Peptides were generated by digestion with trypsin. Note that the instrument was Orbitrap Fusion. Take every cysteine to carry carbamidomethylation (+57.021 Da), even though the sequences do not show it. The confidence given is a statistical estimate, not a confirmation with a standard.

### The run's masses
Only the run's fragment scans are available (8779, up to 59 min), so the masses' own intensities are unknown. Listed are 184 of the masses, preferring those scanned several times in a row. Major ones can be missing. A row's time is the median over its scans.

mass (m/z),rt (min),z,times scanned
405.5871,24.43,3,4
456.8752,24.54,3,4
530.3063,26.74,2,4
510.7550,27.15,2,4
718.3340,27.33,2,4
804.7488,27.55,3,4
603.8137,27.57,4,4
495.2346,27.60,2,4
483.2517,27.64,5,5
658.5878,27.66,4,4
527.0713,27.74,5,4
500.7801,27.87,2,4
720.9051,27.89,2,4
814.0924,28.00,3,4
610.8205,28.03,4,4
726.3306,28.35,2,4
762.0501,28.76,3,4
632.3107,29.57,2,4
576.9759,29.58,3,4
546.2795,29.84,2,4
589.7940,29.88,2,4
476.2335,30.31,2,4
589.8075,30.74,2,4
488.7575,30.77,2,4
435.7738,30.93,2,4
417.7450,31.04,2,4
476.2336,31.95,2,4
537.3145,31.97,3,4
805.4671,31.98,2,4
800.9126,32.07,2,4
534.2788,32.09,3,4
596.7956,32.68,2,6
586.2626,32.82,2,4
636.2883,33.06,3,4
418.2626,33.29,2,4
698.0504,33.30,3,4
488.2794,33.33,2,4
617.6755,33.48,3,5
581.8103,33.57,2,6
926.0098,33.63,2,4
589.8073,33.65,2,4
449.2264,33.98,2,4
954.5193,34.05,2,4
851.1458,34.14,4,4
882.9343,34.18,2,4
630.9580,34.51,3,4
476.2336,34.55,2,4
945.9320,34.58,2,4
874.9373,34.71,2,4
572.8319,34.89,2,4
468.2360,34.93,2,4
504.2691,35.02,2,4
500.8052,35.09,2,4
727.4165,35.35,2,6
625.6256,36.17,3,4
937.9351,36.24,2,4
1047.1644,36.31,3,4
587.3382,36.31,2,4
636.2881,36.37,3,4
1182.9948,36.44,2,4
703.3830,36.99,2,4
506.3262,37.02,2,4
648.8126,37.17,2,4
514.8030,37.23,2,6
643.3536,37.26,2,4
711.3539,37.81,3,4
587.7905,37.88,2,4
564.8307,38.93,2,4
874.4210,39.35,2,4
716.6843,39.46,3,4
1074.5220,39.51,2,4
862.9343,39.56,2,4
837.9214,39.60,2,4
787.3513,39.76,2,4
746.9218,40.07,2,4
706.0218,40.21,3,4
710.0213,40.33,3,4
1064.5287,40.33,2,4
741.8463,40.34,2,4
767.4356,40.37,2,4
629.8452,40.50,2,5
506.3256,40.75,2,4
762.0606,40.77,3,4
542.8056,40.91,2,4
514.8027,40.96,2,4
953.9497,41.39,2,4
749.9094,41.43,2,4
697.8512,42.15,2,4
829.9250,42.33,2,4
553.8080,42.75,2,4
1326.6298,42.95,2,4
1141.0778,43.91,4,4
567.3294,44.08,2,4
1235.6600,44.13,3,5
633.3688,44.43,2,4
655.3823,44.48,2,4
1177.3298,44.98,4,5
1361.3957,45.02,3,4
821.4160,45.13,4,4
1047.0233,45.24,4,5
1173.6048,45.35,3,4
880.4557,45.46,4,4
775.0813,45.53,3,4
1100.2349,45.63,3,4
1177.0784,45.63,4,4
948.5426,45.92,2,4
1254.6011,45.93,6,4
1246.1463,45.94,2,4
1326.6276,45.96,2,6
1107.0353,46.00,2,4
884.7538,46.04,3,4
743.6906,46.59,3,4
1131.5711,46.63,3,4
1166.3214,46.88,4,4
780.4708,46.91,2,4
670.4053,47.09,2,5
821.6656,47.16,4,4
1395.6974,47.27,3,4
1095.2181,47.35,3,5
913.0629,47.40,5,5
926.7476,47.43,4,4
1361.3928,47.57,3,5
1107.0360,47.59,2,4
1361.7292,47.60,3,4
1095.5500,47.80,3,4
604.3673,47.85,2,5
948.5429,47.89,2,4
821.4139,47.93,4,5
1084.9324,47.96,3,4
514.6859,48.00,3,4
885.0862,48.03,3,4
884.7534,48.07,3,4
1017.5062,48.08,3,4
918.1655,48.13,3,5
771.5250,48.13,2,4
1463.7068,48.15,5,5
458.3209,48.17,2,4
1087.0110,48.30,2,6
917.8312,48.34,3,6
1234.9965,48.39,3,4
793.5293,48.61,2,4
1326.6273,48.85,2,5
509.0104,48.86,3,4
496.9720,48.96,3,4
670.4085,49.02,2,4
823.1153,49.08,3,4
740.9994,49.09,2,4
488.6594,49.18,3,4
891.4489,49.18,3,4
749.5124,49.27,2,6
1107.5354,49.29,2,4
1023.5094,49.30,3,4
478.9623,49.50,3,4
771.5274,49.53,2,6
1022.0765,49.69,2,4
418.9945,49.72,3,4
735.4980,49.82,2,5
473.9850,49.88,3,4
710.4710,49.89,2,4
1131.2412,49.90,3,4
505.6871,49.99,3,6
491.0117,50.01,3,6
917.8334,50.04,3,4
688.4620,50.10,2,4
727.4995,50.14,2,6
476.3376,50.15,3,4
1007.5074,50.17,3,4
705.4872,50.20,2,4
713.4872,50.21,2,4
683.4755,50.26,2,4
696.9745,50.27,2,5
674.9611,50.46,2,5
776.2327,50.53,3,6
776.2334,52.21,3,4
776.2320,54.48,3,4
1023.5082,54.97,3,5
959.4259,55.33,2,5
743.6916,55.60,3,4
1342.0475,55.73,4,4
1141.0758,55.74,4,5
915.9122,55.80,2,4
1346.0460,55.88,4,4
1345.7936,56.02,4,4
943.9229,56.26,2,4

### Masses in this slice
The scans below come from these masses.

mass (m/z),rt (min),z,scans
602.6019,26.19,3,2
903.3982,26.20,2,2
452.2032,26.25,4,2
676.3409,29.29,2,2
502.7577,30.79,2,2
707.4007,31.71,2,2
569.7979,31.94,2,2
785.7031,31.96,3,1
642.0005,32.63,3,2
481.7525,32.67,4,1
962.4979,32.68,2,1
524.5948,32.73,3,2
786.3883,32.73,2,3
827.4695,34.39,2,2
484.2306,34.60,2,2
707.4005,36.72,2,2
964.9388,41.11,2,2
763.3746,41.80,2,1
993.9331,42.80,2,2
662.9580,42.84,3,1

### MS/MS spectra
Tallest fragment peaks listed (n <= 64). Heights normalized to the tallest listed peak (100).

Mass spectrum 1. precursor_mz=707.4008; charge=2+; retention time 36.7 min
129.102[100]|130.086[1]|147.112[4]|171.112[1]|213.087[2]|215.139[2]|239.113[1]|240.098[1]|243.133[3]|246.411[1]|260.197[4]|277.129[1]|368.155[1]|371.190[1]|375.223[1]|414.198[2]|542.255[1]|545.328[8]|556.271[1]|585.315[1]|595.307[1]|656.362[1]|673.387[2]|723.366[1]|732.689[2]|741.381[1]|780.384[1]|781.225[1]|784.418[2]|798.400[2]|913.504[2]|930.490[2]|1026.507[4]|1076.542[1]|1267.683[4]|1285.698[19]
Hits:
* KELLEQQGIDIK 99%
Fragment annotation: 129.10 -> y1-H2O+, 1285.70 -> y11+, 545.33 -> y5+, 147.11 -> y1+, 260.20 -> y2+, 1267.68 -> b11+, 414.20 -> internal-QGID, 673.39 -> y6+, 930.49 -> y8+, 784.42 -> y7-NH3+, 371.19 -> internal-LEQ, 656.36 -> y6-NH3+, 375.22 -> y3+, 130.09 -> y1-NH3+

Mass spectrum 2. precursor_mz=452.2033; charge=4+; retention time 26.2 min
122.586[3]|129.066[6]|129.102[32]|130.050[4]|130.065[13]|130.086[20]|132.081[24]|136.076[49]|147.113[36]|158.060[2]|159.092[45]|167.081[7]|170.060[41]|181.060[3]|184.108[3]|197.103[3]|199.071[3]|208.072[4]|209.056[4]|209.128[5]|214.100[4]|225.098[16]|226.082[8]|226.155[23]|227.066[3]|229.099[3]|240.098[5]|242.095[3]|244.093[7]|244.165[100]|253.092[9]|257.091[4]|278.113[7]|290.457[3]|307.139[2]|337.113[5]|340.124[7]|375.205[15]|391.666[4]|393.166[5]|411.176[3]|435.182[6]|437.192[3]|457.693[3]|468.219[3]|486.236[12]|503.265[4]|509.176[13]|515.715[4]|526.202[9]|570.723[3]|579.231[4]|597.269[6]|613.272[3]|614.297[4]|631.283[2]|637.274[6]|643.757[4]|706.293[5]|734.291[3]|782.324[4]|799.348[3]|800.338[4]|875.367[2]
Hits:
* WSHDKYNENEQMPK 90%
Fragment annotation: 244.17 -> y2+, 136.08 -> imm(Y), 159.09 -> imm(W), 147.11 -> y1+, 129.10 -> y1-H2O+, 226.16 -> y2-H2O+, 130.09 -> y1-NH3+, 225.10 -> internal-SH, 375.21 -> y3+, 486.24 -> y4-NH3+, 253.09 -> internal-HD, 526.20 -> b4+, 226.08 -> internal-NE-H2O, 278.11 -> internal-YN, 340.12 -> internal-SHD, 244.09 -> internal-NE, 637.27 -> b5-NH3+, 435.18 -> b10+++, 393.17 -> b3-H2O+, 643.76 -> b10-NH3++, 579.23 -> b9-NH3++, 503.27 -> y4+, 614.30 -> y5-H2O+, 800.34 -> b6-NH3+, 411.18 -> b3+, 197.10 -> internal-SH-CO, 457.69 -> b7-NH3++, 799.35 -> b6-H2O+, 122.59 -> y2++, 468.22 -> internal-SHDK, 229.10 -> internal-MP

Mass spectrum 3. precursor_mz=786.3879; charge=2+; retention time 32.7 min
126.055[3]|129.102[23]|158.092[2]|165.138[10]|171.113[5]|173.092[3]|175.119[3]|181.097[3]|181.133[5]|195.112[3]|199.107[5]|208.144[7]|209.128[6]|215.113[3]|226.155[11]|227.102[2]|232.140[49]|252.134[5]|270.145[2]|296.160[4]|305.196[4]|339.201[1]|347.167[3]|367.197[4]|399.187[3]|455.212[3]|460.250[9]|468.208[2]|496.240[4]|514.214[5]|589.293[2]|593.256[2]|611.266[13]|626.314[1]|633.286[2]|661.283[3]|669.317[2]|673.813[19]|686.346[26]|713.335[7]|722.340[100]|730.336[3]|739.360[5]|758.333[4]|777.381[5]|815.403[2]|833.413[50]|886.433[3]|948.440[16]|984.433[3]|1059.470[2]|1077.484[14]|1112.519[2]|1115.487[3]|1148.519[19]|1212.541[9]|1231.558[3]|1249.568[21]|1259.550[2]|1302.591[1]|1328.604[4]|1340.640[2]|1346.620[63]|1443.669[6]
Hits:
* KPPTAEDFPELDGR 99%
Fragment annotation: 722.34 -> y13++, 1346.62 -> y12+, 833.41 -> y7+, 232.14 -> y2+, 686.35 -> y6+, 1249.57 -> y11+, 1148.52 -> y10+, 673.81 -> y12++, 948.44 -> y8+, 1077.48 -> y9+, 611.27 -> internal-PPTAED, 226.16 -> b2+, 460.25 -> y4+, 208.14 -> b2-H2O+, 713.34 -> y13-H2O++, 1443.67 -> y13+, 209.13 -> b2-NH3+, 739.36 -> b7+, 514.21 -> internal-PTAED, 252.13 -> internal-PTA-H2O, 777.38 -> precursor-H2O++, 171.11 -> internal-PT-CO, 199.11 -> internal-PT, 1328.60 -> y12-H2O+, 305.20 -> b3-H2O+, 496.24 -> internal-PPTAE, 296.16 -> internal-PPT, 367.20 -> internal-PPTA, 195.11 -> internal-PP, 175.12 -> y1+, 181.10 -> internal-PT-H2O, 455.21 -> internal-PELD, 215.11 -> y2-NH3+, 886.43 -> b8+, 399.19 -> internal-PTAE, 347.17 -> y3+, 661.28 -> internal-PTAEDF, 173.09 -> internal-TA, 1231.56 -> y11-H2O+, 158.09 -> y1-NH3+, 227.10 -> internal-PE, 669.32 -> y6-NH3+, 270.15 -> internal-PTA, 589.29 -> y5+, 1340.64 -> b12+, 815.40 -> y7-H2O+, 1059.47 -> y9-H2O+, 1112.52 -> b10+

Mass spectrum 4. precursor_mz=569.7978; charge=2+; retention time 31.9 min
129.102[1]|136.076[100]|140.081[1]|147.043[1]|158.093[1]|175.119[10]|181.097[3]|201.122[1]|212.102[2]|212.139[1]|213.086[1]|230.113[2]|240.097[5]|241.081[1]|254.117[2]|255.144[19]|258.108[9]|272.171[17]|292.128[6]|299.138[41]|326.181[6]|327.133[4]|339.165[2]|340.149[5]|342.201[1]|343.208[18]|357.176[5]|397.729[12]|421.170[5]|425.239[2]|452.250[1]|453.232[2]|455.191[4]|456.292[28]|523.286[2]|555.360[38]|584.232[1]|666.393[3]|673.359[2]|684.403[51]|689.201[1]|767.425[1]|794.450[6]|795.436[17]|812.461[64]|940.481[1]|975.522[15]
Hits:
* YYQEVLAPR 99%
Fragment annotation: 136.08 -> imm(Y), 812.46 -> y7+, 684.40 -> y6+, 299.14 -> a2+, 555.36 -> y5+, 456.29 -> y4+, 255.14 -> y2-NH3+, 343.21 -> y3+, 272.17 -> y2+, 795.44 -> y7-NH3+, 975.52 -> y8+, 397.73 -> y7-H2O++, 175.12 -> y1+, 258.11 -> internal-QE, 794.45 -> y7-H2O+, 292.13 -> internal-YQ, 326.18 -> y3-NH3+, 240.10 -> internal-QE-H2O, 357.18 -> internal-QEV, 421.17 -> internal-YQE, 327.13 -> b2+, 455.19 -> b3+, 666.39 -> y6-H2O+, 230.11 -> internal-QE-CO, 339.17 -> internal-QEV-H2O, 342.20 -> internal-EVL, 584.23 -> b4+, 158.09 -> y1-NH3+

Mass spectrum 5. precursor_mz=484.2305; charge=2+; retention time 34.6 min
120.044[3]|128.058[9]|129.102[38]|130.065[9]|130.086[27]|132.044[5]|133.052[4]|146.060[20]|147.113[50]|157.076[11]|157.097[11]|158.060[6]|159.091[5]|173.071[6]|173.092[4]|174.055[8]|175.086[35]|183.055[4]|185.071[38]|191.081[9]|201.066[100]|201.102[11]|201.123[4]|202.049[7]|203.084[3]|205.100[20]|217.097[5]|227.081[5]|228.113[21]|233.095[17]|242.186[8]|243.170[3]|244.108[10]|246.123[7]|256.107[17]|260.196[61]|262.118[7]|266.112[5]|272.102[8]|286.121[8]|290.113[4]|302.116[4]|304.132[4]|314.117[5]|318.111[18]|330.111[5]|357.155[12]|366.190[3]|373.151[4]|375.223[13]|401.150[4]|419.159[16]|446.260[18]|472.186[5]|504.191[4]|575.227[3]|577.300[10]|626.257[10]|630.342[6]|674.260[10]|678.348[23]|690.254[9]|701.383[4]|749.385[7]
Hits: unassigned

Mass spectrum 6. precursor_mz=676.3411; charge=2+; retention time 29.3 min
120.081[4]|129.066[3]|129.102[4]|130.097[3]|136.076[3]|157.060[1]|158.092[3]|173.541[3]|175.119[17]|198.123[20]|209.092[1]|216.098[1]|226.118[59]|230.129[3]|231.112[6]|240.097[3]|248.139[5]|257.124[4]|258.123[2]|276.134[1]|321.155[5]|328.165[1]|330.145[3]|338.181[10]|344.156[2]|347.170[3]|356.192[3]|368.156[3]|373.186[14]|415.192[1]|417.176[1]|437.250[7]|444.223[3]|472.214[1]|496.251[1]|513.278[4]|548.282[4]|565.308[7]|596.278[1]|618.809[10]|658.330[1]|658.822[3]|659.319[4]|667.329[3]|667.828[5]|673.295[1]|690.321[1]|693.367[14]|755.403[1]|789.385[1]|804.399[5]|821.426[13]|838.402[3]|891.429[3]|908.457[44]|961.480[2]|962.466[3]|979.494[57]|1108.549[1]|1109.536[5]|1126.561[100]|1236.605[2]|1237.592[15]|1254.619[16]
Hits:
* PQFASQQQVYR 99%
Fragment annotation: 1126.56 -> y9+, 226.12 -> b2+, 979.49 -> y8+, 908.46 -> y7+, 198.12 -> a2+, 175.12 -> y1+, 1254.62 -> y10+, 1237.59 -> y10-NH3+, 693.37 -> y5+, 373.19 -> b3+, 821.43 -> y6+, 338.18 -> y2+, 618.81 -> y10-H2O++, 565.31 -> y4+, 437.25 -> y3+, 804.40 -> y6-NH3+, 248.14 -> internal-QF-CO, 1109.54 -> y9-NH3+, 667.83 -> precursor-NH3++, 321.16 -> y2-NH3+, 120.08 -> imm(F), 548.28 -> y4-NH3+, 257.12 -> internal-QQ, 659.32 -> b6+, 356.19 -> internal-QQV, 136.08 -> imm(Y), 158.09 -> y1-NH3+, 444.22 -> b4+, 962.47 -> y8-NH3+, 667.33 -> precursor-H2O++, 891.43 -> y7-NH3+, 347.17 -> internal-QFA, 961.48 -> y8-H2O+, 344.16 -> internal-SQQ, 1236.61 -> y10-H2O+, 472.21 -> internal-SQQQ, 276.13 -> internal-QF, 1108.55 -> y9-H2O+, 415.19 -> internal-ASQQ, 209.09 -> b2-NH3+, 216.10 -> internal-SQ

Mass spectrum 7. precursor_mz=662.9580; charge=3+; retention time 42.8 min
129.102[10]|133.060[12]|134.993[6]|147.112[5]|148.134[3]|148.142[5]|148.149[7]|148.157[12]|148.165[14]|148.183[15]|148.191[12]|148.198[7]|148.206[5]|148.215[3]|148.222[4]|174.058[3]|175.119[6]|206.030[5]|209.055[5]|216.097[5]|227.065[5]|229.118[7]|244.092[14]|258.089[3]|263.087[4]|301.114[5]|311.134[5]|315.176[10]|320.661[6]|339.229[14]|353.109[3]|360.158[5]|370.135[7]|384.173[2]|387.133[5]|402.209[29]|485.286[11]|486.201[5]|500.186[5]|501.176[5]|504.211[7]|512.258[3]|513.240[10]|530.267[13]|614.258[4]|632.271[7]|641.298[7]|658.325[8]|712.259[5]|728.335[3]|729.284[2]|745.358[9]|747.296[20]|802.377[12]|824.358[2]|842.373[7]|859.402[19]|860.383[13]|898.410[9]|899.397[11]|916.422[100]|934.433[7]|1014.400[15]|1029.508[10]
Hits:
* DQGSMLDLIGGGSQQSAS(+79.97)R 85%
* DQGSMLDLIGGGSQQS(+79.97)ASR 10%
Fragment annotation (best match): 916.42 -> y10-H3PO4+, 402.21 -> y4-H3PO4+, 747.30 -> b7+, 859.40 -> y9-H3PO4+, 1014.40 -> y10+, 244.09 -> b2+, 530.27 -> y5-H3PO4+, 860.38 -> b8+, 802.38 -> y8-H3PO4+, 315.18 -> y3-H3PO4+, 1029.51 -> y11-H3PO4+, 745.36 -> y7-H3PO4+, 658.33 -> y6-H3PO4+, 229.12 -> internal-LD, 370.14 -> b4-H2O+, 842.37 -> b8-H2O+, 632.27 -> b6+, 175.12 -> y1+, 500.19 -> y4+, 501.18 -> b5-H2O+, 216.10 -> a2+, 227.07 -> b2-NH3+, 301.11 -> b3+, 360.16 -> internal-MLD, 614.26 -> b6-H2O+, 729.28 -> b7-H2O+

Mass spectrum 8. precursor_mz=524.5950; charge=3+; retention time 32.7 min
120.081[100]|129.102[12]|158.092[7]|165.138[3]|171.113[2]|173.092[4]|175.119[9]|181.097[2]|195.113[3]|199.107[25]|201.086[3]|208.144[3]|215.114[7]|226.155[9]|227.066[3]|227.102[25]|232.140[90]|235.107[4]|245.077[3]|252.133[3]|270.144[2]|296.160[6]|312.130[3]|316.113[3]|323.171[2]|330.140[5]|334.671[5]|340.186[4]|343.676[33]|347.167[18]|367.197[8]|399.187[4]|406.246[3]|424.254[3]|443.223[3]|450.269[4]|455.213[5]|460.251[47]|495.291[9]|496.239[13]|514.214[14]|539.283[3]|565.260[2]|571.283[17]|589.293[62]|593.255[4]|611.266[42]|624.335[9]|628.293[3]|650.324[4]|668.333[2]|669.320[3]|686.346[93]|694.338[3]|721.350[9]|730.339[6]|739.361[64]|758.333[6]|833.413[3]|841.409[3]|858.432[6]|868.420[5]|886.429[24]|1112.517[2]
The same neutral mass as scan 3, at another charge and at about the same time. Shared peaks include scan 3's b10+, y1+, y2+, y3+, y4+, y5+, y6+ and y7+.
Hits:
* KPPTAEDFPELDGR 99%
Fragment annotation: 120.08 -> imm(F), 686.35 -> y6+, 232.14 -> y2+, 739.36 -> b7+, 589.29 -> y5+, 460.25 -> y4+, 611.27 -> internal-PPTAED, 343.68 -> y6++, 199.11 -> internal-PT, 227.10 -> internal-PE, 886.43 -> b8+, 347.17 -> y3+, 571.28 -> y5-H2O+, 514.21 -> internal-PTAED, 496.24 -> internal-PPTAE, 226.16 -> b2+, 495.29 -> b5+, 175.12 -> y1+, 624.34 -> b6+, 721.35 -> b7-H2O+, 367.20 -> internal-PPTA, 158.09 -> y1-NH3+, 215.11 -> y2-NH3+, 858.43 -> a8+, 296.16 -> internal-PPT, 330.14 -> y3-NH3+, 334.67 -> y6-H2O++, 455.21 -> internal-PELD, 868.42 -> b8-H2O+, 399.19 -> internal-PTAE, 173.09 -> internal-TA, 340.19 -> internal-PEL, 833.41 -> y7+, 669.32 -> y6-NH3+, 252.13 -> internal-PTA-H2O, 316.11 -> internal-AED, 227.07 -> internal-ED-H2O, 201.09 -> internal-AE, 245.08 -> internal-ED, 443.22 -> y4-NH3+, 406.25 -> b4-H2O+, 208.14 -> b2-H2O+, 424.25 -> b4+, 195.11 -> internal-PP, 1112.52 -> b10+, 668.33 -> y6-H2O+, 270.14 -> internal-PTA, 171.11 -> internal-PT-CO, 181.10 -> internal-PT-H2O

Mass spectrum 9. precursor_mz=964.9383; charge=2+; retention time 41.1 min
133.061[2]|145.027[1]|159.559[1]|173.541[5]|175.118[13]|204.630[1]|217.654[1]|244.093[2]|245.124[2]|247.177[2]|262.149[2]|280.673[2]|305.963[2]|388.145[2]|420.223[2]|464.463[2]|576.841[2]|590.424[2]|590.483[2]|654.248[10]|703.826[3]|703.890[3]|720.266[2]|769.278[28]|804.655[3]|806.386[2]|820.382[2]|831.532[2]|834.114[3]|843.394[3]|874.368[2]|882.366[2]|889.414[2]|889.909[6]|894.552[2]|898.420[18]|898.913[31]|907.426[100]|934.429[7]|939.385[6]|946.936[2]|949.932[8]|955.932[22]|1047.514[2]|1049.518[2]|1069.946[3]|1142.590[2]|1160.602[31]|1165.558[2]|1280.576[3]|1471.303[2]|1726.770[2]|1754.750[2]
Hits:
* DQGSMLDLIGGGSQQSASR and a sodium ion in place of a proton (+21.982 Da), position not fixed by the fragments 90%
Fragment annotation: 907.43 -> y18++, 1160.60 -> y12+, 898.91 -> y18-NH3++, 769.28 -> b7+, 955.93 -> precursor-H2O++, 898.42 -> y18-H2O++, 175.12 -> y1+, 934.43 -> y10+, 1280.58 -> y13-NH3+, 843.39 -> y17++, 1754.75 -> b18+, 1726.77 -> a18+, 882.37 -> b8+, 245.12 -> y2-NH3+, 820.38 -> y8+, 1047.51 -> y11+, 388.15 -> b4+, 1142.59 -> y12-H2O+, 806.39 -> y16-NH3++, 244.09 -> b2+, 262.15 -> y2+, 420.22 -> y4+

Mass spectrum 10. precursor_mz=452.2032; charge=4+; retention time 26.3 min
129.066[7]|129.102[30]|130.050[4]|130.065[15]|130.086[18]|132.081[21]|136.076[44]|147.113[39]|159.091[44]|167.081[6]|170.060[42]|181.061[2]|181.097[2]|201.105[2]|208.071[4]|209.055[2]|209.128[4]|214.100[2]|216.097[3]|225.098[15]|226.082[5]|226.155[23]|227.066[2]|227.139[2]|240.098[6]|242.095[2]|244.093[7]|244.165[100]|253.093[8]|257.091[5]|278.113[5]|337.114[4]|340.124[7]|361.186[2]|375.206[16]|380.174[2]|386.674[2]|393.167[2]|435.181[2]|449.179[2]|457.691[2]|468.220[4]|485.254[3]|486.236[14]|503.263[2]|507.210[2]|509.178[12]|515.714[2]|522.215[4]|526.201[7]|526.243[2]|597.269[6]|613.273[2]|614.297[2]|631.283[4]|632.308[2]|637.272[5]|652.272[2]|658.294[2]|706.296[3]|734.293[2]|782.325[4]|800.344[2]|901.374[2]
The same precursor as scan 2 and at about the same time. The peaks in common include that scan's b4+, b10+++, y1+, y2+, y3+ and y4+.
Hits:
* WSHDKYNENEQMPK 90%
Fragment annotation: 244.17 -> y2+, 136.08 -> imm(Y), 159.09 -> imm(W), 147.11 -> y1+, 129.10 -> y1-H2O+, 226.16 -> y2-H2O+, 130.09 -> y1-NH3+, 375.21 -> y3+, 225.10 -> internal-SH, 486.24 -> y4-NH3+, 253.09 -> internal-HD, 526.20 -> b4+, 340.12 -> internal-SHD, 244.09 -> internal-NE, 637.27 -> b5-NH3+, 226.08 -> internal-NE-H2O, 278.11 -> internal-YN, 522.22 -> b8-NH3++, 468.22 -> internal-SHDK, 216.10 -> internal-NE-CO, 485.25 -> y4-H2O+, 632.31 -> y5+, 227.14 -> y2-NH3+, 457.69 -> b7-NH3++, 435.18 -> b10+++, 503.26 -> y4+, 393.17 -> b3-H2O+, 652.27 -> b10++, 614.30 -> y5-H2O+, 800.34 -> b6-NH3+

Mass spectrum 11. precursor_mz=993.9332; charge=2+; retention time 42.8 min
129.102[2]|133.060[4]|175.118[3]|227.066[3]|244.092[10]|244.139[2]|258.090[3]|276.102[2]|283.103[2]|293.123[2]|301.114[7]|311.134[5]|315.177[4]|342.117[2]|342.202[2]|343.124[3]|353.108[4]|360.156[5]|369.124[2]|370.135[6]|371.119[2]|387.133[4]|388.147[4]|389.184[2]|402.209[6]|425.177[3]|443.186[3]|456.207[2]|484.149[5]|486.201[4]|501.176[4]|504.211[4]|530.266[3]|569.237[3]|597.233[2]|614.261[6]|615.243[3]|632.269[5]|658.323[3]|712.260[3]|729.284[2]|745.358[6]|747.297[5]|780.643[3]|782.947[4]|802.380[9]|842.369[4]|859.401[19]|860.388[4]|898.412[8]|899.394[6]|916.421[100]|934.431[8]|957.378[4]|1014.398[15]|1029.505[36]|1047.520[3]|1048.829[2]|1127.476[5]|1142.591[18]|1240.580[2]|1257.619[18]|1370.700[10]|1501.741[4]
The same neutral mass as scan 7, at another charge and at about the same time. Recurring here: scan 7's b2+, b3+, b6+, b7+, b8+, y1+ and y10+.
Hits:
* DQGSMLDLIGGGSQQSAS(+79.97)R 98%
Fragment annotation: 916.42 -> y10-H3PO4+, 1029.51 -> y11-H3PO4+, 859.40 -> y9-H3PO4+, 1257.62 -> y13-H3PO4+, 1142.59 -> y12-H3PO4+, 1014.40 -> y10+, 1370.70 -> y14-H3PO4+, 244.09 -> b2+, 802.38 -> y8-H3PO4+, 301.11 -> b3+, 402.21 -> y4-H3PO4+, 614.26 -> b6-H2O+, 745.36 -> y7-H3PO4+, 370.14 -> b4-H2O+, 1127.48 -> y11+, 747.30 -> b7+, 360.16 -> internal-MLD, 632.27 -> b6+, 388.15 -> b4+, 315.18 -> y3-H3PO4+, 842.37 -> b8-H2O+, 501.18 -> b5-H2O+, 1501.74 -> y15-H3PO4+, 860.39 -> b8+, 957.38 -> y9+, 658.32 -> y6-H3PO4+, 175.12 -> y1+, 615.24 -> b6-NH3+, 227.07 -> b2-NH3+, 530.27 -> y5-H3PO4+, 258.09 -> internal-GSM-H2O, 244.14 -> y2-H3PO4+, 729.28 -> b7-H2O+, 342.20 -> internal-LDL, 342.12 -> y2+, 389.18 -> internal-GSML, 283.10 -> b3-H2O+, 371.12 -> b4-NH3+, 276.10 -> internal-GSM

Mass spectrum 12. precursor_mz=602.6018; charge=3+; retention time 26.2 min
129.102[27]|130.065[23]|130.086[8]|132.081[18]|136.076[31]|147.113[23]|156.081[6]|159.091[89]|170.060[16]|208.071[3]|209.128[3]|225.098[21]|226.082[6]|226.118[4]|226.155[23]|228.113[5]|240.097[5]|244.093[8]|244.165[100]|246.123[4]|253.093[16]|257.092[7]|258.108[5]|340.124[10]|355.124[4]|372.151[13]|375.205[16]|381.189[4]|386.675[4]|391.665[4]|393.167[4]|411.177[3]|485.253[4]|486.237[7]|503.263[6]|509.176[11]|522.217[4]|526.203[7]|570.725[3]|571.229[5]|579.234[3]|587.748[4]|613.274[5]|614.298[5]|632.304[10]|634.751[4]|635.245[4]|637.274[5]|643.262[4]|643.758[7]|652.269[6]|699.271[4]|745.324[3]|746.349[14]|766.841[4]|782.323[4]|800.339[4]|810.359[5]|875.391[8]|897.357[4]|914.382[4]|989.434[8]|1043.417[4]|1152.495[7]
Same neutral mass as scan 10, at another charge and at about the same time. Shared peaks include scan 10's b4+, b10++, y1+, y2+, y3+, y4+ and y5+.
Hits:
* WSHDKYNENEQMPK 99%
Fragment annotation: 244.17 -> y2+, 159.09 -> imm(W), 136.08 -> imm(Y), 129.10 -> y1-H2O+, 147.11 -> y1+, 226.16 -> y2-H2O+, 225.10 -> internal-SH, 375.21 -> y3+, 253.09 -> internal-HD, 746.35 -> y6+, 372.15 -> internal-NEQ, 340.12 -> internal-SHD, 632.30 -> y5+, 130.09 -> y1-NH3+, 989.43 -> y8+, 244.09 -> internal-NE, 875.39 -> y7+, 526.20 -> b4+, 1152.50 -> y9+, 643.76 -> b10-NH3++, 486.24 -> y4-NH3+, 652.27 -> b10++, 226.08 -> internal-NE-H2O, 503.26 -> y4+, 240.10 -> internal-EQ-H2O, 258.11 -> internal-EQ, 637.27 -> b5-NH3+, 810.36 -> y13++, 614.30 -> y5-H2O+, 766.84 -> y12++, 914.38 -> b7-NH3+, 381.19 -> internal-HDK, 643.26 -> b10-H2O++, 1043.42 -> b8-NH3+, 246.12 -> a2+, 485.25 -> y4-H2O+, 587.75 -> b9++, 800.34 -> b6-NH3+, 522.22 -> b8-NH3++, 393.17 -> b3-H2O+, 411.18 -> b3+, 579.23 -> b9-NH3++

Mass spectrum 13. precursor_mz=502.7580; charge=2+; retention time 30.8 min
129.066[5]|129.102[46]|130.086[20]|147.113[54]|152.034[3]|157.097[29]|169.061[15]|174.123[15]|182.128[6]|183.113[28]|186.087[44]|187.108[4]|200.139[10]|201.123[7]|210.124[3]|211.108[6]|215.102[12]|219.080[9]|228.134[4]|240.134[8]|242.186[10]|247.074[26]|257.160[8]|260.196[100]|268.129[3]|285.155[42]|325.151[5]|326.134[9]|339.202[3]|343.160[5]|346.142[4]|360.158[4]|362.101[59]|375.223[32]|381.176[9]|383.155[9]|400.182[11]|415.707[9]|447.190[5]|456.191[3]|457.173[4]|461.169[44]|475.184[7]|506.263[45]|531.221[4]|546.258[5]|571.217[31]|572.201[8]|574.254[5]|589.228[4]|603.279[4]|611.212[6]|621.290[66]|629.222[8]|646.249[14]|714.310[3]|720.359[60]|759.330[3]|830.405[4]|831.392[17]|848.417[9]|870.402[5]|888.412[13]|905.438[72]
Hits:
* VGQVDMDIK 99%
Fragment annotation: 260.20 -> y2+, 905.44 -> y8+, 621.29 -> y5+, 720.36 -> y6+, 362.10 -> internal-DMD, 147.11 -> y1+, 129.10 -> a2+, 506.26 -> y4+, 461.17 -> internal-VDMD, 186.09 -> internal-GQ, 285.16 -> b3+, 375.22 -> y3+, 157.10 -> b2+, 247.07 -> internal-DM, 130.09 -> y1-NH3+, 831.39 -> y7-NH3+, 888.41 -> y8-NH3+, 215.10 -> internal-VD, 400.18 -> internal-GQVD, 242.19 -> y2-H2O+, 200.14 -> internal-QV-CO, 219.08 -> internal-DM-CO, 848.42 -> y7+, 415.71 -> y7-H2O++, 257.16 -> a3+, 475.18 -> internal-DMDI, 343.16 -> internal-QVD, 187.11 -> internal-VD-CO, 228.13 -> internal-QV, 603.28 -> y5-H2O+, 830.41 -> y7-H2O+, 346.14 -> internal-VDM, 360.16 -> internal-MDI, 268.13 -> b3-NH3+

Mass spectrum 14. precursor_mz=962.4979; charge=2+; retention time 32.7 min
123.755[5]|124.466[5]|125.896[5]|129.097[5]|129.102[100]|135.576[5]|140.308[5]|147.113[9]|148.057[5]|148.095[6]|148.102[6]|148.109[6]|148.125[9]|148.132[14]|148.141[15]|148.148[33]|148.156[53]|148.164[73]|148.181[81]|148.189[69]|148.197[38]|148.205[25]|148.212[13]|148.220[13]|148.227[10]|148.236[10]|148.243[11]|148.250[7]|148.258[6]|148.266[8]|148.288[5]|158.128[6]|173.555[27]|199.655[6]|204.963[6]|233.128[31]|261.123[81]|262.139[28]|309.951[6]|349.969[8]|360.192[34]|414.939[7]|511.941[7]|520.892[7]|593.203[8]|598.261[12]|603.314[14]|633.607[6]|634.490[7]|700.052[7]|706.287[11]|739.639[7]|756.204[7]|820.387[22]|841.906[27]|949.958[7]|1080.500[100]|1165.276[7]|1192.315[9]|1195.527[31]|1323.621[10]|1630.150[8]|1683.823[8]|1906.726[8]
Hits:
* LKPYVKDPYGCDLLDK 90%
Fragment annotation: 1080.50 -> y9+, 129.10 -> y1-H2O+, 1195.53 -> y10+, 262.14 -> y2+, 841.91 -> y14++, 820.39 -> y7+, 598.26 -> y10++, 1323.62 -> y11+, 147.11 -> y1+

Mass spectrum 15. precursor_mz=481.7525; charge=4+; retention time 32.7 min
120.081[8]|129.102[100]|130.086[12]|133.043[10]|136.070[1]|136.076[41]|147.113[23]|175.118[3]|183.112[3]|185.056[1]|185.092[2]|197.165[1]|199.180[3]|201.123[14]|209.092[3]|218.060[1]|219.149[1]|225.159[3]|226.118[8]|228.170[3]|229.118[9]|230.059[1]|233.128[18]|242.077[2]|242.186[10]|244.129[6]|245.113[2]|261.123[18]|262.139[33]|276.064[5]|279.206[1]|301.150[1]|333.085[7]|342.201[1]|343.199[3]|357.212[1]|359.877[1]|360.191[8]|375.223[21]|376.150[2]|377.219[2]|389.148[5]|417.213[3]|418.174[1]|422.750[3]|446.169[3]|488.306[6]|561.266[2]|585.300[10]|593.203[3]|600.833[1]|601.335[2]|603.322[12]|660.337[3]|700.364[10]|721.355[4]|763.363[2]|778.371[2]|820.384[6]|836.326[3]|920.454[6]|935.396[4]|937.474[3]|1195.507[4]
The same neutral mass as scan 14, in a different charge state and at about the same time. The peaks in common include that scan's y1+, y2+ and y7+.
Hits:
* LKPYVKDPYGCDLLDK 99%
Fragment annotation: 129.10 -> y1-H2O+, 136.08 -> imm(Y), 262.14 -> y2+, 147.11 -> y1+, 375.22 -> y3+, 130.09 -> y1-NH3+, 133.04 -> imm(C(cam)), 242.19 -> b2+, 700.36 -> internal-PYVKDP, 360.19 -> internal-PYV, 333.09 -> internal-GCD, 488.31 -> y4+, 820.38 -> y7+, 244.13 -> y2-H2O+, 389.15 -> internal-CDL, 343.20 -> internal-VKD, 593.20 -> internal-PYGCD, 446.17 -> internal-GCDL, 422.75 -> b7++, 225.16 -> b2-NH3+, 763.36 -> y6+, 245.11 -> y2-NH3+, 376.15 -> internal-DPY, 357.21 -> y3-H2O+, 342.20 -> internal-DLL

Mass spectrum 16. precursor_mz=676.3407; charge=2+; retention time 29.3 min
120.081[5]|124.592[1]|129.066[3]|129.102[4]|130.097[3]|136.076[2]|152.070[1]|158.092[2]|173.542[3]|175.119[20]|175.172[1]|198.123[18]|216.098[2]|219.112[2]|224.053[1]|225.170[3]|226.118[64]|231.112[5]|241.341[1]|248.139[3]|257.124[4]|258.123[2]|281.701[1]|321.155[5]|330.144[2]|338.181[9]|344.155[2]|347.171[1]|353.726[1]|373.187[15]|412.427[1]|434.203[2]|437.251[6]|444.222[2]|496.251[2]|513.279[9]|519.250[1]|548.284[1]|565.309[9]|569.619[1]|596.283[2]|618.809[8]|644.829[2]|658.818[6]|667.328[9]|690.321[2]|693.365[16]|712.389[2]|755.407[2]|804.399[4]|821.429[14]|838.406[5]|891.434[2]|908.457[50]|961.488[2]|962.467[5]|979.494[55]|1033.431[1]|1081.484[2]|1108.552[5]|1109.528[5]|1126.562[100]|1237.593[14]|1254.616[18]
The same precursor as scan 6 and at about the same time. Shared peaks include that scan's y3+, y4+, y5+, y6+, y7+, y8+, y9+ and y10+.
Hits:
* PQFASQQQVYR 99%
Fragment annotation: 1126.56 -> y9+, 226.12 -> b2+, 979.49 -> y8+, 908.46 -> y7+, 175.12 -> y1+, 198.12 -> a2+, 1254.62 -> y10+, 693.37 -> y5+, 373.19 -> b3+, 1237.59 -> y10-NH3+, 821.43 -> y6+, 565.31 -> y4+, 338.18 -> y2+, 618.81 -> y10-H2O++, 437.25 -> y3+, 962.47 -> y8-NH3+, 1109.53 -> y9-NH3+, 321.16 -> y2-NH3+, 1108.55 -> y9-H2O+, 120.08 -> imm(F), 804.40 -> y6-NH3+, 257.12 -> internal-QQ, 891.43 -> y7-NH3+, 216.10 -> internal-SQ, 344.16 -> internal-SQQ, 444.22 -> b4+, 158.09 -> y1-NH3+, 434.20 -> internal-QFAS, 136.08 -> imm(Y), 219.11 -> internal-FA, 961.49 -> y8-H2O+, 548.28 -> y4-NH3+, 347.17 -> internal-QFA

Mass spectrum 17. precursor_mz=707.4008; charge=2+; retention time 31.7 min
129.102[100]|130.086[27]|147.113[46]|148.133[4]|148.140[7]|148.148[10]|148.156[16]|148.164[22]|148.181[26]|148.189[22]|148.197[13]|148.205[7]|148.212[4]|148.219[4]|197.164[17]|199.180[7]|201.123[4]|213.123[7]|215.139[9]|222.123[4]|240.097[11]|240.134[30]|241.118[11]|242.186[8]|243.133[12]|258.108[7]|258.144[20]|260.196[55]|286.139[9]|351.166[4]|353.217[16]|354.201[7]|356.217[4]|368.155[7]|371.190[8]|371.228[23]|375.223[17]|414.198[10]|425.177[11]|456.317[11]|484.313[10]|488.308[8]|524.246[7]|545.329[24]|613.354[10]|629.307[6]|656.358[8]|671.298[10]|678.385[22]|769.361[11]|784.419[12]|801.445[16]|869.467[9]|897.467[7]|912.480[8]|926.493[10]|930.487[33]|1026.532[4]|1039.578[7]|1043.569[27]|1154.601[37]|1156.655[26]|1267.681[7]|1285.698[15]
The same precursor as scan 1, but 5 min earlier. Recurring here: scan 1's b11+, y1+, y2+, y3+, y5+, y8+ and y11+.
Hits:
* KELLEQQGIDIK 99%
Fragment annotation: 129.10 -> y1-H2O+, 260.20 -> y2+, 147.11 -> y1+, 1154.60 -> b10+, 930.49 -> y8+, 240.13 -> b2-H2O+, 1043.57 -> y9+, 130.09 -> y1-NH3+, 1156.66 -> y10+, 545.33 -> y5+, 371.23 -> b3+, 258.14 -> b2+, 375.22 -> y3+, 353.22 -> b3-H2O+, 801.45 -> y7+, 1285.70 -> y11+, 243.13 -> internal-EL, 784.42 -> y7-NH3+, 241.12 -> b2-NH3+, 240.10 -> internal-EQ-H2O, 456.32 -> a4+, 484.31 -> b4+, 414.20 -> internal-QGID, 613.35 -> b5+, 926.49 -> b8+, 215.14 -> internal-EL-CO, 286.14 -> internal-GID, 869.47 -> b7+, 488.31 -> y4+, 242.19 -> y2-H2O+, 656.36 -> y6-NH3+, 912.48 -> y8-H2O+, 371.19 -> internal-LEQ, 1267.68 -> b11+, 354.20 -> b3-NH3+, 1039.58 -> b9+, 258.11 -> internal-EQ, 356.22 -> internal-ELL

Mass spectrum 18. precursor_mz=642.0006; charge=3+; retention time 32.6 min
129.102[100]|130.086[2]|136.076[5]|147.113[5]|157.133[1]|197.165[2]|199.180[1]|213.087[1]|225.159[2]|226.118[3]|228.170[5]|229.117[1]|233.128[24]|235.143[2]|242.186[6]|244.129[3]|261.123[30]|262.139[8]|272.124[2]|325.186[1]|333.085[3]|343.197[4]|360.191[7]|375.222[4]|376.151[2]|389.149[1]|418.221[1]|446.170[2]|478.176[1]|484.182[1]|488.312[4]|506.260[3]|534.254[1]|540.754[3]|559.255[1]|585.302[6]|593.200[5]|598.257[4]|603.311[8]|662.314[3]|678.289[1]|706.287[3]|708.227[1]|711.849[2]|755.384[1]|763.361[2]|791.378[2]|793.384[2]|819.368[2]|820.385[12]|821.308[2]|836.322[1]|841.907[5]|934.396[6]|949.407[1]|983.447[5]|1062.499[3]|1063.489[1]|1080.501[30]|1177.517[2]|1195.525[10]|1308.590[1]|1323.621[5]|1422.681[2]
Same neutral mass as scan 15, at another charge and at about the same time. Recurring here: scan 15's b2+, y1+, y2+, y3+, y6+ and y7+.
Hits:
* LKPYVKDPYGCDLLDK 99%
Fragment annotation: 129.10 -> y1-H2O+, 1080.50 -> y9+, 820.39 -> y7+, 1195.53 -> y10+, 603.31 -> internal-PYVKD, 262.14 -> y2+, 360.19 -> internal-PYV, 242.19 -> b2+, 1323.62 -> y11+, 136.08 -> imm(Y), 593.20 -> internal-PYGCD, 841.91 -> y14++, 147.11 -> y1+, 983.45 -> y8+, 343.20 -> internal-VKD, 375.22 -> y3+, 244.13 -> y2-H2O+, 506.26 -> internal-YVKD, 333.09 -> internal-GCD, 540.75 -> y9++, 1062.50 -> y9-H2O+, 706.29 -> internal-PYGCDL, 662.31 -> y11++, 1422.68 -> y12+, 130.09 -> y1-NH3+, 763.36 -> y6+, 446.17 -> internal-GCDL, 793.38 -> y13++, 225.16 -> b2-NH3+, 1177.52 -> y10-H2O+, 376.15 -> internal-DPY, 711.85 -> y12++, 389.15 -> internal-CDL, 478.18 -> internal-PYGC

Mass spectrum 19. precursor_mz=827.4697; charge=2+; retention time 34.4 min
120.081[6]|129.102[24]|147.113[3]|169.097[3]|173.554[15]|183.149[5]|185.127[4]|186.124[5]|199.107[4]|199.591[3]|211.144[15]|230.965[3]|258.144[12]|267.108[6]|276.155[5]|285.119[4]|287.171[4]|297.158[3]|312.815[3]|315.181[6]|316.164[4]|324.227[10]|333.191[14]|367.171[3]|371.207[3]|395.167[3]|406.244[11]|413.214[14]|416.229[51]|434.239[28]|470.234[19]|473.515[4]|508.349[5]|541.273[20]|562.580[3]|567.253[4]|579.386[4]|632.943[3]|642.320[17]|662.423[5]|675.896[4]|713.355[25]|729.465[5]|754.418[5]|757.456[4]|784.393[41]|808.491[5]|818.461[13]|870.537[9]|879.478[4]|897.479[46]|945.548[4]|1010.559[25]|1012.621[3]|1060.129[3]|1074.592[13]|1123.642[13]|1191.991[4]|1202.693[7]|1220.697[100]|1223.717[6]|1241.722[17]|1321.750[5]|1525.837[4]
Hits:
* KGFTPLILAATAGHEK 99%
Fragment annotation: 1220.70 -> y12+, 416.23 -> b4-H2O+, 897.48 -> y9+, 784.39 -> y8+, 434.24 -> b4+, 1010.56 -> y10+, 713.36 -> y7+, 129.10 -> y1-H2O+, 541.27 -> y5+, 470.23 -> y4+, 642.32 -> y6+, 1241.72 -> b13+, 211.14 -> internal-PL, 413.21 -> y3+, 333.19 -> b3+, 1123.64 -> y11+, 818.46 -> precursor-H2O++, 258.14 -> y2-H2O+, 406.24 -> a4+, 324.23 -> internal-PLI, 870.54 -> b8+, 1202.69 -> y12-H2O+, 267.11 -> internal-HE, 315.18 -> b3-H2O+, 1223.72 -> b13-H2O+, 120.08 -> imm(F), 1321.75 -> y13+, 186.12 -> b2+, 276.16 -> y2+, 508.35 -> internal-PLILA, 754.42 -> b15++, 183.15 -> internal-PL-CO, 729.47 -> a7+, 1525.84 -> y15+, 757.46 -> b7+, 316.16 -> b3-NH3+, 579.39 -> internal-PLILAA, 199.11 -> internal-TP, 185.13 -> internal-LA, 147.11 -> y1+, 395.17 -> internal-AGHE, 367.17 -> internal-TAGH, 1012.62 -> b10+, 169.10 -> b2-NH3+

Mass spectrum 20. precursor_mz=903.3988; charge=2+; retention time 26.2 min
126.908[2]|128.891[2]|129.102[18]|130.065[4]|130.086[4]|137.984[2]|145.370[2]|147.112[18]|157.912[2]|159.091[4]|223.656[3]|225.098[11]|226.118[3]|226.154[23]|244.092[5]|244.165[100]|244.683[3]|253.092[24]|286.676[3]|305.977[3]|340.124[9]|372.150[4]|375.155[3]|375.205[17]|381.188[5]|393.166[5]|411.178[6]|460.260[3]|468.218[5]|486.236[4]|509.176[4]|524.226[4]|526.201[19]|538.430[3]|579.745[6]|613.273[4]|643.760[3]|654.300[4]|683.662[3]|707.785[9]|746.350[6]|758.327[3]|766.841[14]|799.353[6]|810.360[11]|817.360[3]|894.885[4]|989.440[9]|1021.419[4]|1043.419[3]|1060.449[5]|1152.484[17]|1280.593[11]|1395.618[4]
The same neutral mass as scan 12, in a different charge state and at about the same time. The peaks in common include that scan's y1+, y2+, y3+, y6+, y8+, y9+, y12++ and y13++.
Hits:
* WSHDKYNENEQMPK 99%
Fragment annotation: 244.17 -> y2+, 253.09 -> internal-HD, 226.15 -> y2-H2O+, 526.20 -> b4+, 147.11 -> y1+, 129.10 -> y1-H2O+, 1152.48 -> y9+, 375.21 -> y3+, 766.84 -> y12++, 1280.59 -> y10+, 225.10 -> internal-SH, 810.36 -> y13++, 340.12 -> internal-SHD, 707.79 -> b11-NH3++, 989.44 -> y8+, 799.35 -> b6-H2O+, 411.18 -> b3+, 746.35 -> y6+, 381.19 -> internal-HDK, 244.09 -> internal-NE, 468.22 -> internal-SHDK, 1060.45 -> b8+, 393.17 -> b3-H2O+, 894.89 -> precursor-NH3++, 1395.62 -> y11+, 372.15 -> internal-NEQ, 486.24 -> y4-NH3+, 130.09 -> y1-NH3+, 654.30 -> b5+, 159.09 -> imm(W), 758.33 -> y12-NH3++, 817.36 -> b6+, 1043.42 -> b8-NH3+, 643.76 -> b10-NH3++

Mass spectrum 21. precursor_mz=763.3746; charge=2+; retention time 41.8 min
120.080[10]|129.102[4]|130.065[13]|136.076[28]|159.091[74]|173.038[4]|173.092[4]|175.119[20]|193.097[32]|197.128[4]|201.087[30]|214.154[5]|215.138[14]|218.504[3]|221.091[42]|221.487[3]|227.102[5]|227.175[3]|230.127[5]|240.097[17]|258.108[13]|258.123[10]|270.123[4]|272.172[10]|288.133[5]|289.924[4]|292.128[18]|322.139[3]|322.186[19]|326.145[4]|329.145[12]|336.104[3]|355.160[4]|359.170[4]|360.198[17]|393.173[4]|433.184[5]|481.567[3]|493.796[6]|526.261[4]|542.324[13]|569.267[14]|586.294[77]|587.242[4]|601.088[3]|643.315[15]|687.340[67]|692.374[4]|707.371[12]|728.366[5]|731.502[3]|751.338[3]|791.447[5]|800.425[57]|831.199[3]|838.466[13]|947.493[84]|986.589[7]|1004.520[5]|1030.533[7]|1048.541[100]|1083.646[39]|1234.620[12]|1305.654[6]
Hits:
* GYAWTFLTPEQGR 99%
Fragment annotation: 1048.54 -> y9+, 947.49 -> y8+, 586.29 -> y5+, 159.09 -> imm(W), 687.34 -> y6+, 800.43 -> y7+, 221.09 -> b2+, 193.10 -> a2+, 136.08 -> imm(Y), 175.12 -> y1+, 292.13 -> b3+, 240.10 -> internal-EQ-H2O, 360.20 -> y3+, 215.14 -> internal-LT, 569.27 -> y5-NH3+, 258.11 -> internal-EQ, 1234.62 -> y10+, 120.08 -> imm(F), 258.12 -> internal-AW, 1030.53 -> y9-H2O+, 1305.65 -> y11+, 230.13 -> internal-AW-CO, 288.13 -> internal-WT, 227.10 -> internal-PE, 355.16 -> internal-PEQ, 359.17 -> internal-AWT, 197.13 -> internal-LT-H2O, 270.12 -> internal-WT-H2O

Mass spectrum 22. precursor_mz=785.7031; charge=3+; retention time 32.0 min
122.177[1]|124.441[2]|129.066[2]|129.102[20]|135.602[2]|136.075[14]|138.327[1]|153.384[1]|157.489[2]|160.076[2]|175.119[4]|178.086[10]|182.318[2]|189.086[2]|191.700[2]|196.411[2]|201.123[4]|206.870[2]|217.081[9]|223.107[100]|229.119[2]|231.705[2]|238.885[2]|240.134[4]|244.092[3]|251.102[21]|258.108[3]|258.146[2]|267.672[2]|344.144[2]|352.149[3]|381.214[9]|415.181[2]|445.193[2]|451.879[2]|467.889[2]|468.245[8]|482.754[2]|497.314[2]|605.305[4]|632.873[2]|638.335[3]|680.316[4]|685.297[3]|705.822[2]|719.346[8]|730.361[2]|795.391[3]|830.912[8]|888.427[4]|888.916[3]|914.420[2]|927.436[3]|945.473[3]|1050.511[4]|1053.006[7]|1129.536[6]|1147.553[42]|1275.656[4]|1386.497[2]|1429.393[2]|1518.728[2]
Hits:
* SYTDIDAANEKPSMLNHSFSK 99%
Fragment annotation: 223.11 -> a2+, 1147.55 -> y10+, 251.10 -> b2+, 129.10 -> y1-H2O+, 136.08 -> imm(Y), 217.08 -> internal-TD, 381.21 -> y3+, 719.35 -> y6+, 830.91 -> y15++, 468.25 -> y4+, 1053.01 -> y19++, 1129.54 -> y10-H2O+, 605.31 -> y5+, 1275.66 -> y11+, 240.13 -> internal-EK-H2O, 201.12 -> internal-DI-CO, 1050.51 -> y9+, 680.32 -> internal-PSMLNH, 888.43 -> y16++, 244.09 -> internal-NE, 945.47 -> y8-H2O+, 795.39 -> y14++, 258.11 -> internal-DAA, 352.15 -> b3+, 638.34 -> y11++, 189.09 -> internal-TD-CO, 445.19 -> internal-TDID, 1518.73 -> y13+, 415.18 -> internal-DIDA, 344.14 -> internal-DID, 229.12 -> internal-DI, 258.15 -> internal-EK

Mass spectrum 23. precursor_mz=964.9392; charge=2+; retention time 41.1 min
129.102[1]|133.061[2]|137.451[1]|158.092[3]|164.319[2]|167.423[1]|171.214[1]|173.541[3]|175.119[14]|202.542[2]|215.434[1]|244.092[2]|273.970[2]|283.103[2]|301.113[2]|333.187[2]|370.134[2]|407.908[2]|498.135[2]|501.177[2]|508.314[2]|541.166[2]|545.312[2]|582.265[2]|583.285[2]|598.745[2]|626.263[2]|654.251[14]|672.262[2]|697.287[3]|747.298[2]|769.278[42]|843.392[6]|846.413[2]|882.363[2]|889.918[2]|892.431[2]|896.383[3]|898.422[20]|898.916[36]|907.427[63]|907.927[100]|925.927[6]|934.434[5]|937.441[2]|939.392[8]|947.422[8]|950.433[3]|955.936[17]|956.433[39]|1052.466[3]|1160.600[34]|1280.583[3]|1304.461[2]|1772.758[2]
Hits: unidentified

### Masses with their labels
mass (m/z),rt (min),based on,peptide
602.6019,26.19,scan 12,WSHDKYNENEQMPK
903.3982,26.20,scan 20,WSHDKYNENEQMPK
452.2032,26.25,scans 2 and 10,WSHDKYNENEQMPK
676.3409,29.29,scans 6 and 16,PQFASQQQVYR
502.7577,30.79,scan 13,VGQVDMDIK
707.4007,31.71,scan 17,KELLEQQGIDIK
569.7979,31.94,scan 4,YYQEVLAPR
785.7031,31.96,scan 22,SYTDIDAANEKPSMLNHSFSK
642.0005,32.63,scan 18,LKPYVKDPYGCDLLDK
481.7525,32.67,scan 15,LKPYVKDPYGCDLLDK
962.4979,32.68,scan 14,LKPYVKDPYGCDLLDK
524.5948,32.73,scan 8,KPPTAEDFPELDGR
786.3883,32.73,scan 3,KPPTAEDFPELDGR
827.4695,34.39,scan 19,KGFTPLILAATAGHEK
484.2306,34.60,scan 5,unknown
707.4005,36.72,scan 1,KELLEQQGIDIK
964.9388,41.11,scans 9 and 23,"DQGSMLDLIGGGSQQSASR plus a sodium ion in place of a proton (+21.982 Da), site not determined"
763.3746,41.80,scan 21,GYAWTFLTPEQGR
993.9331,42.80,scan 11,DQGSMLDLIGGGSQQSAS(+79.97)R
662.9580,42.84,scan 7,DQGSMLDLIGGGSQQSAS(+79.97)R (site uncertain)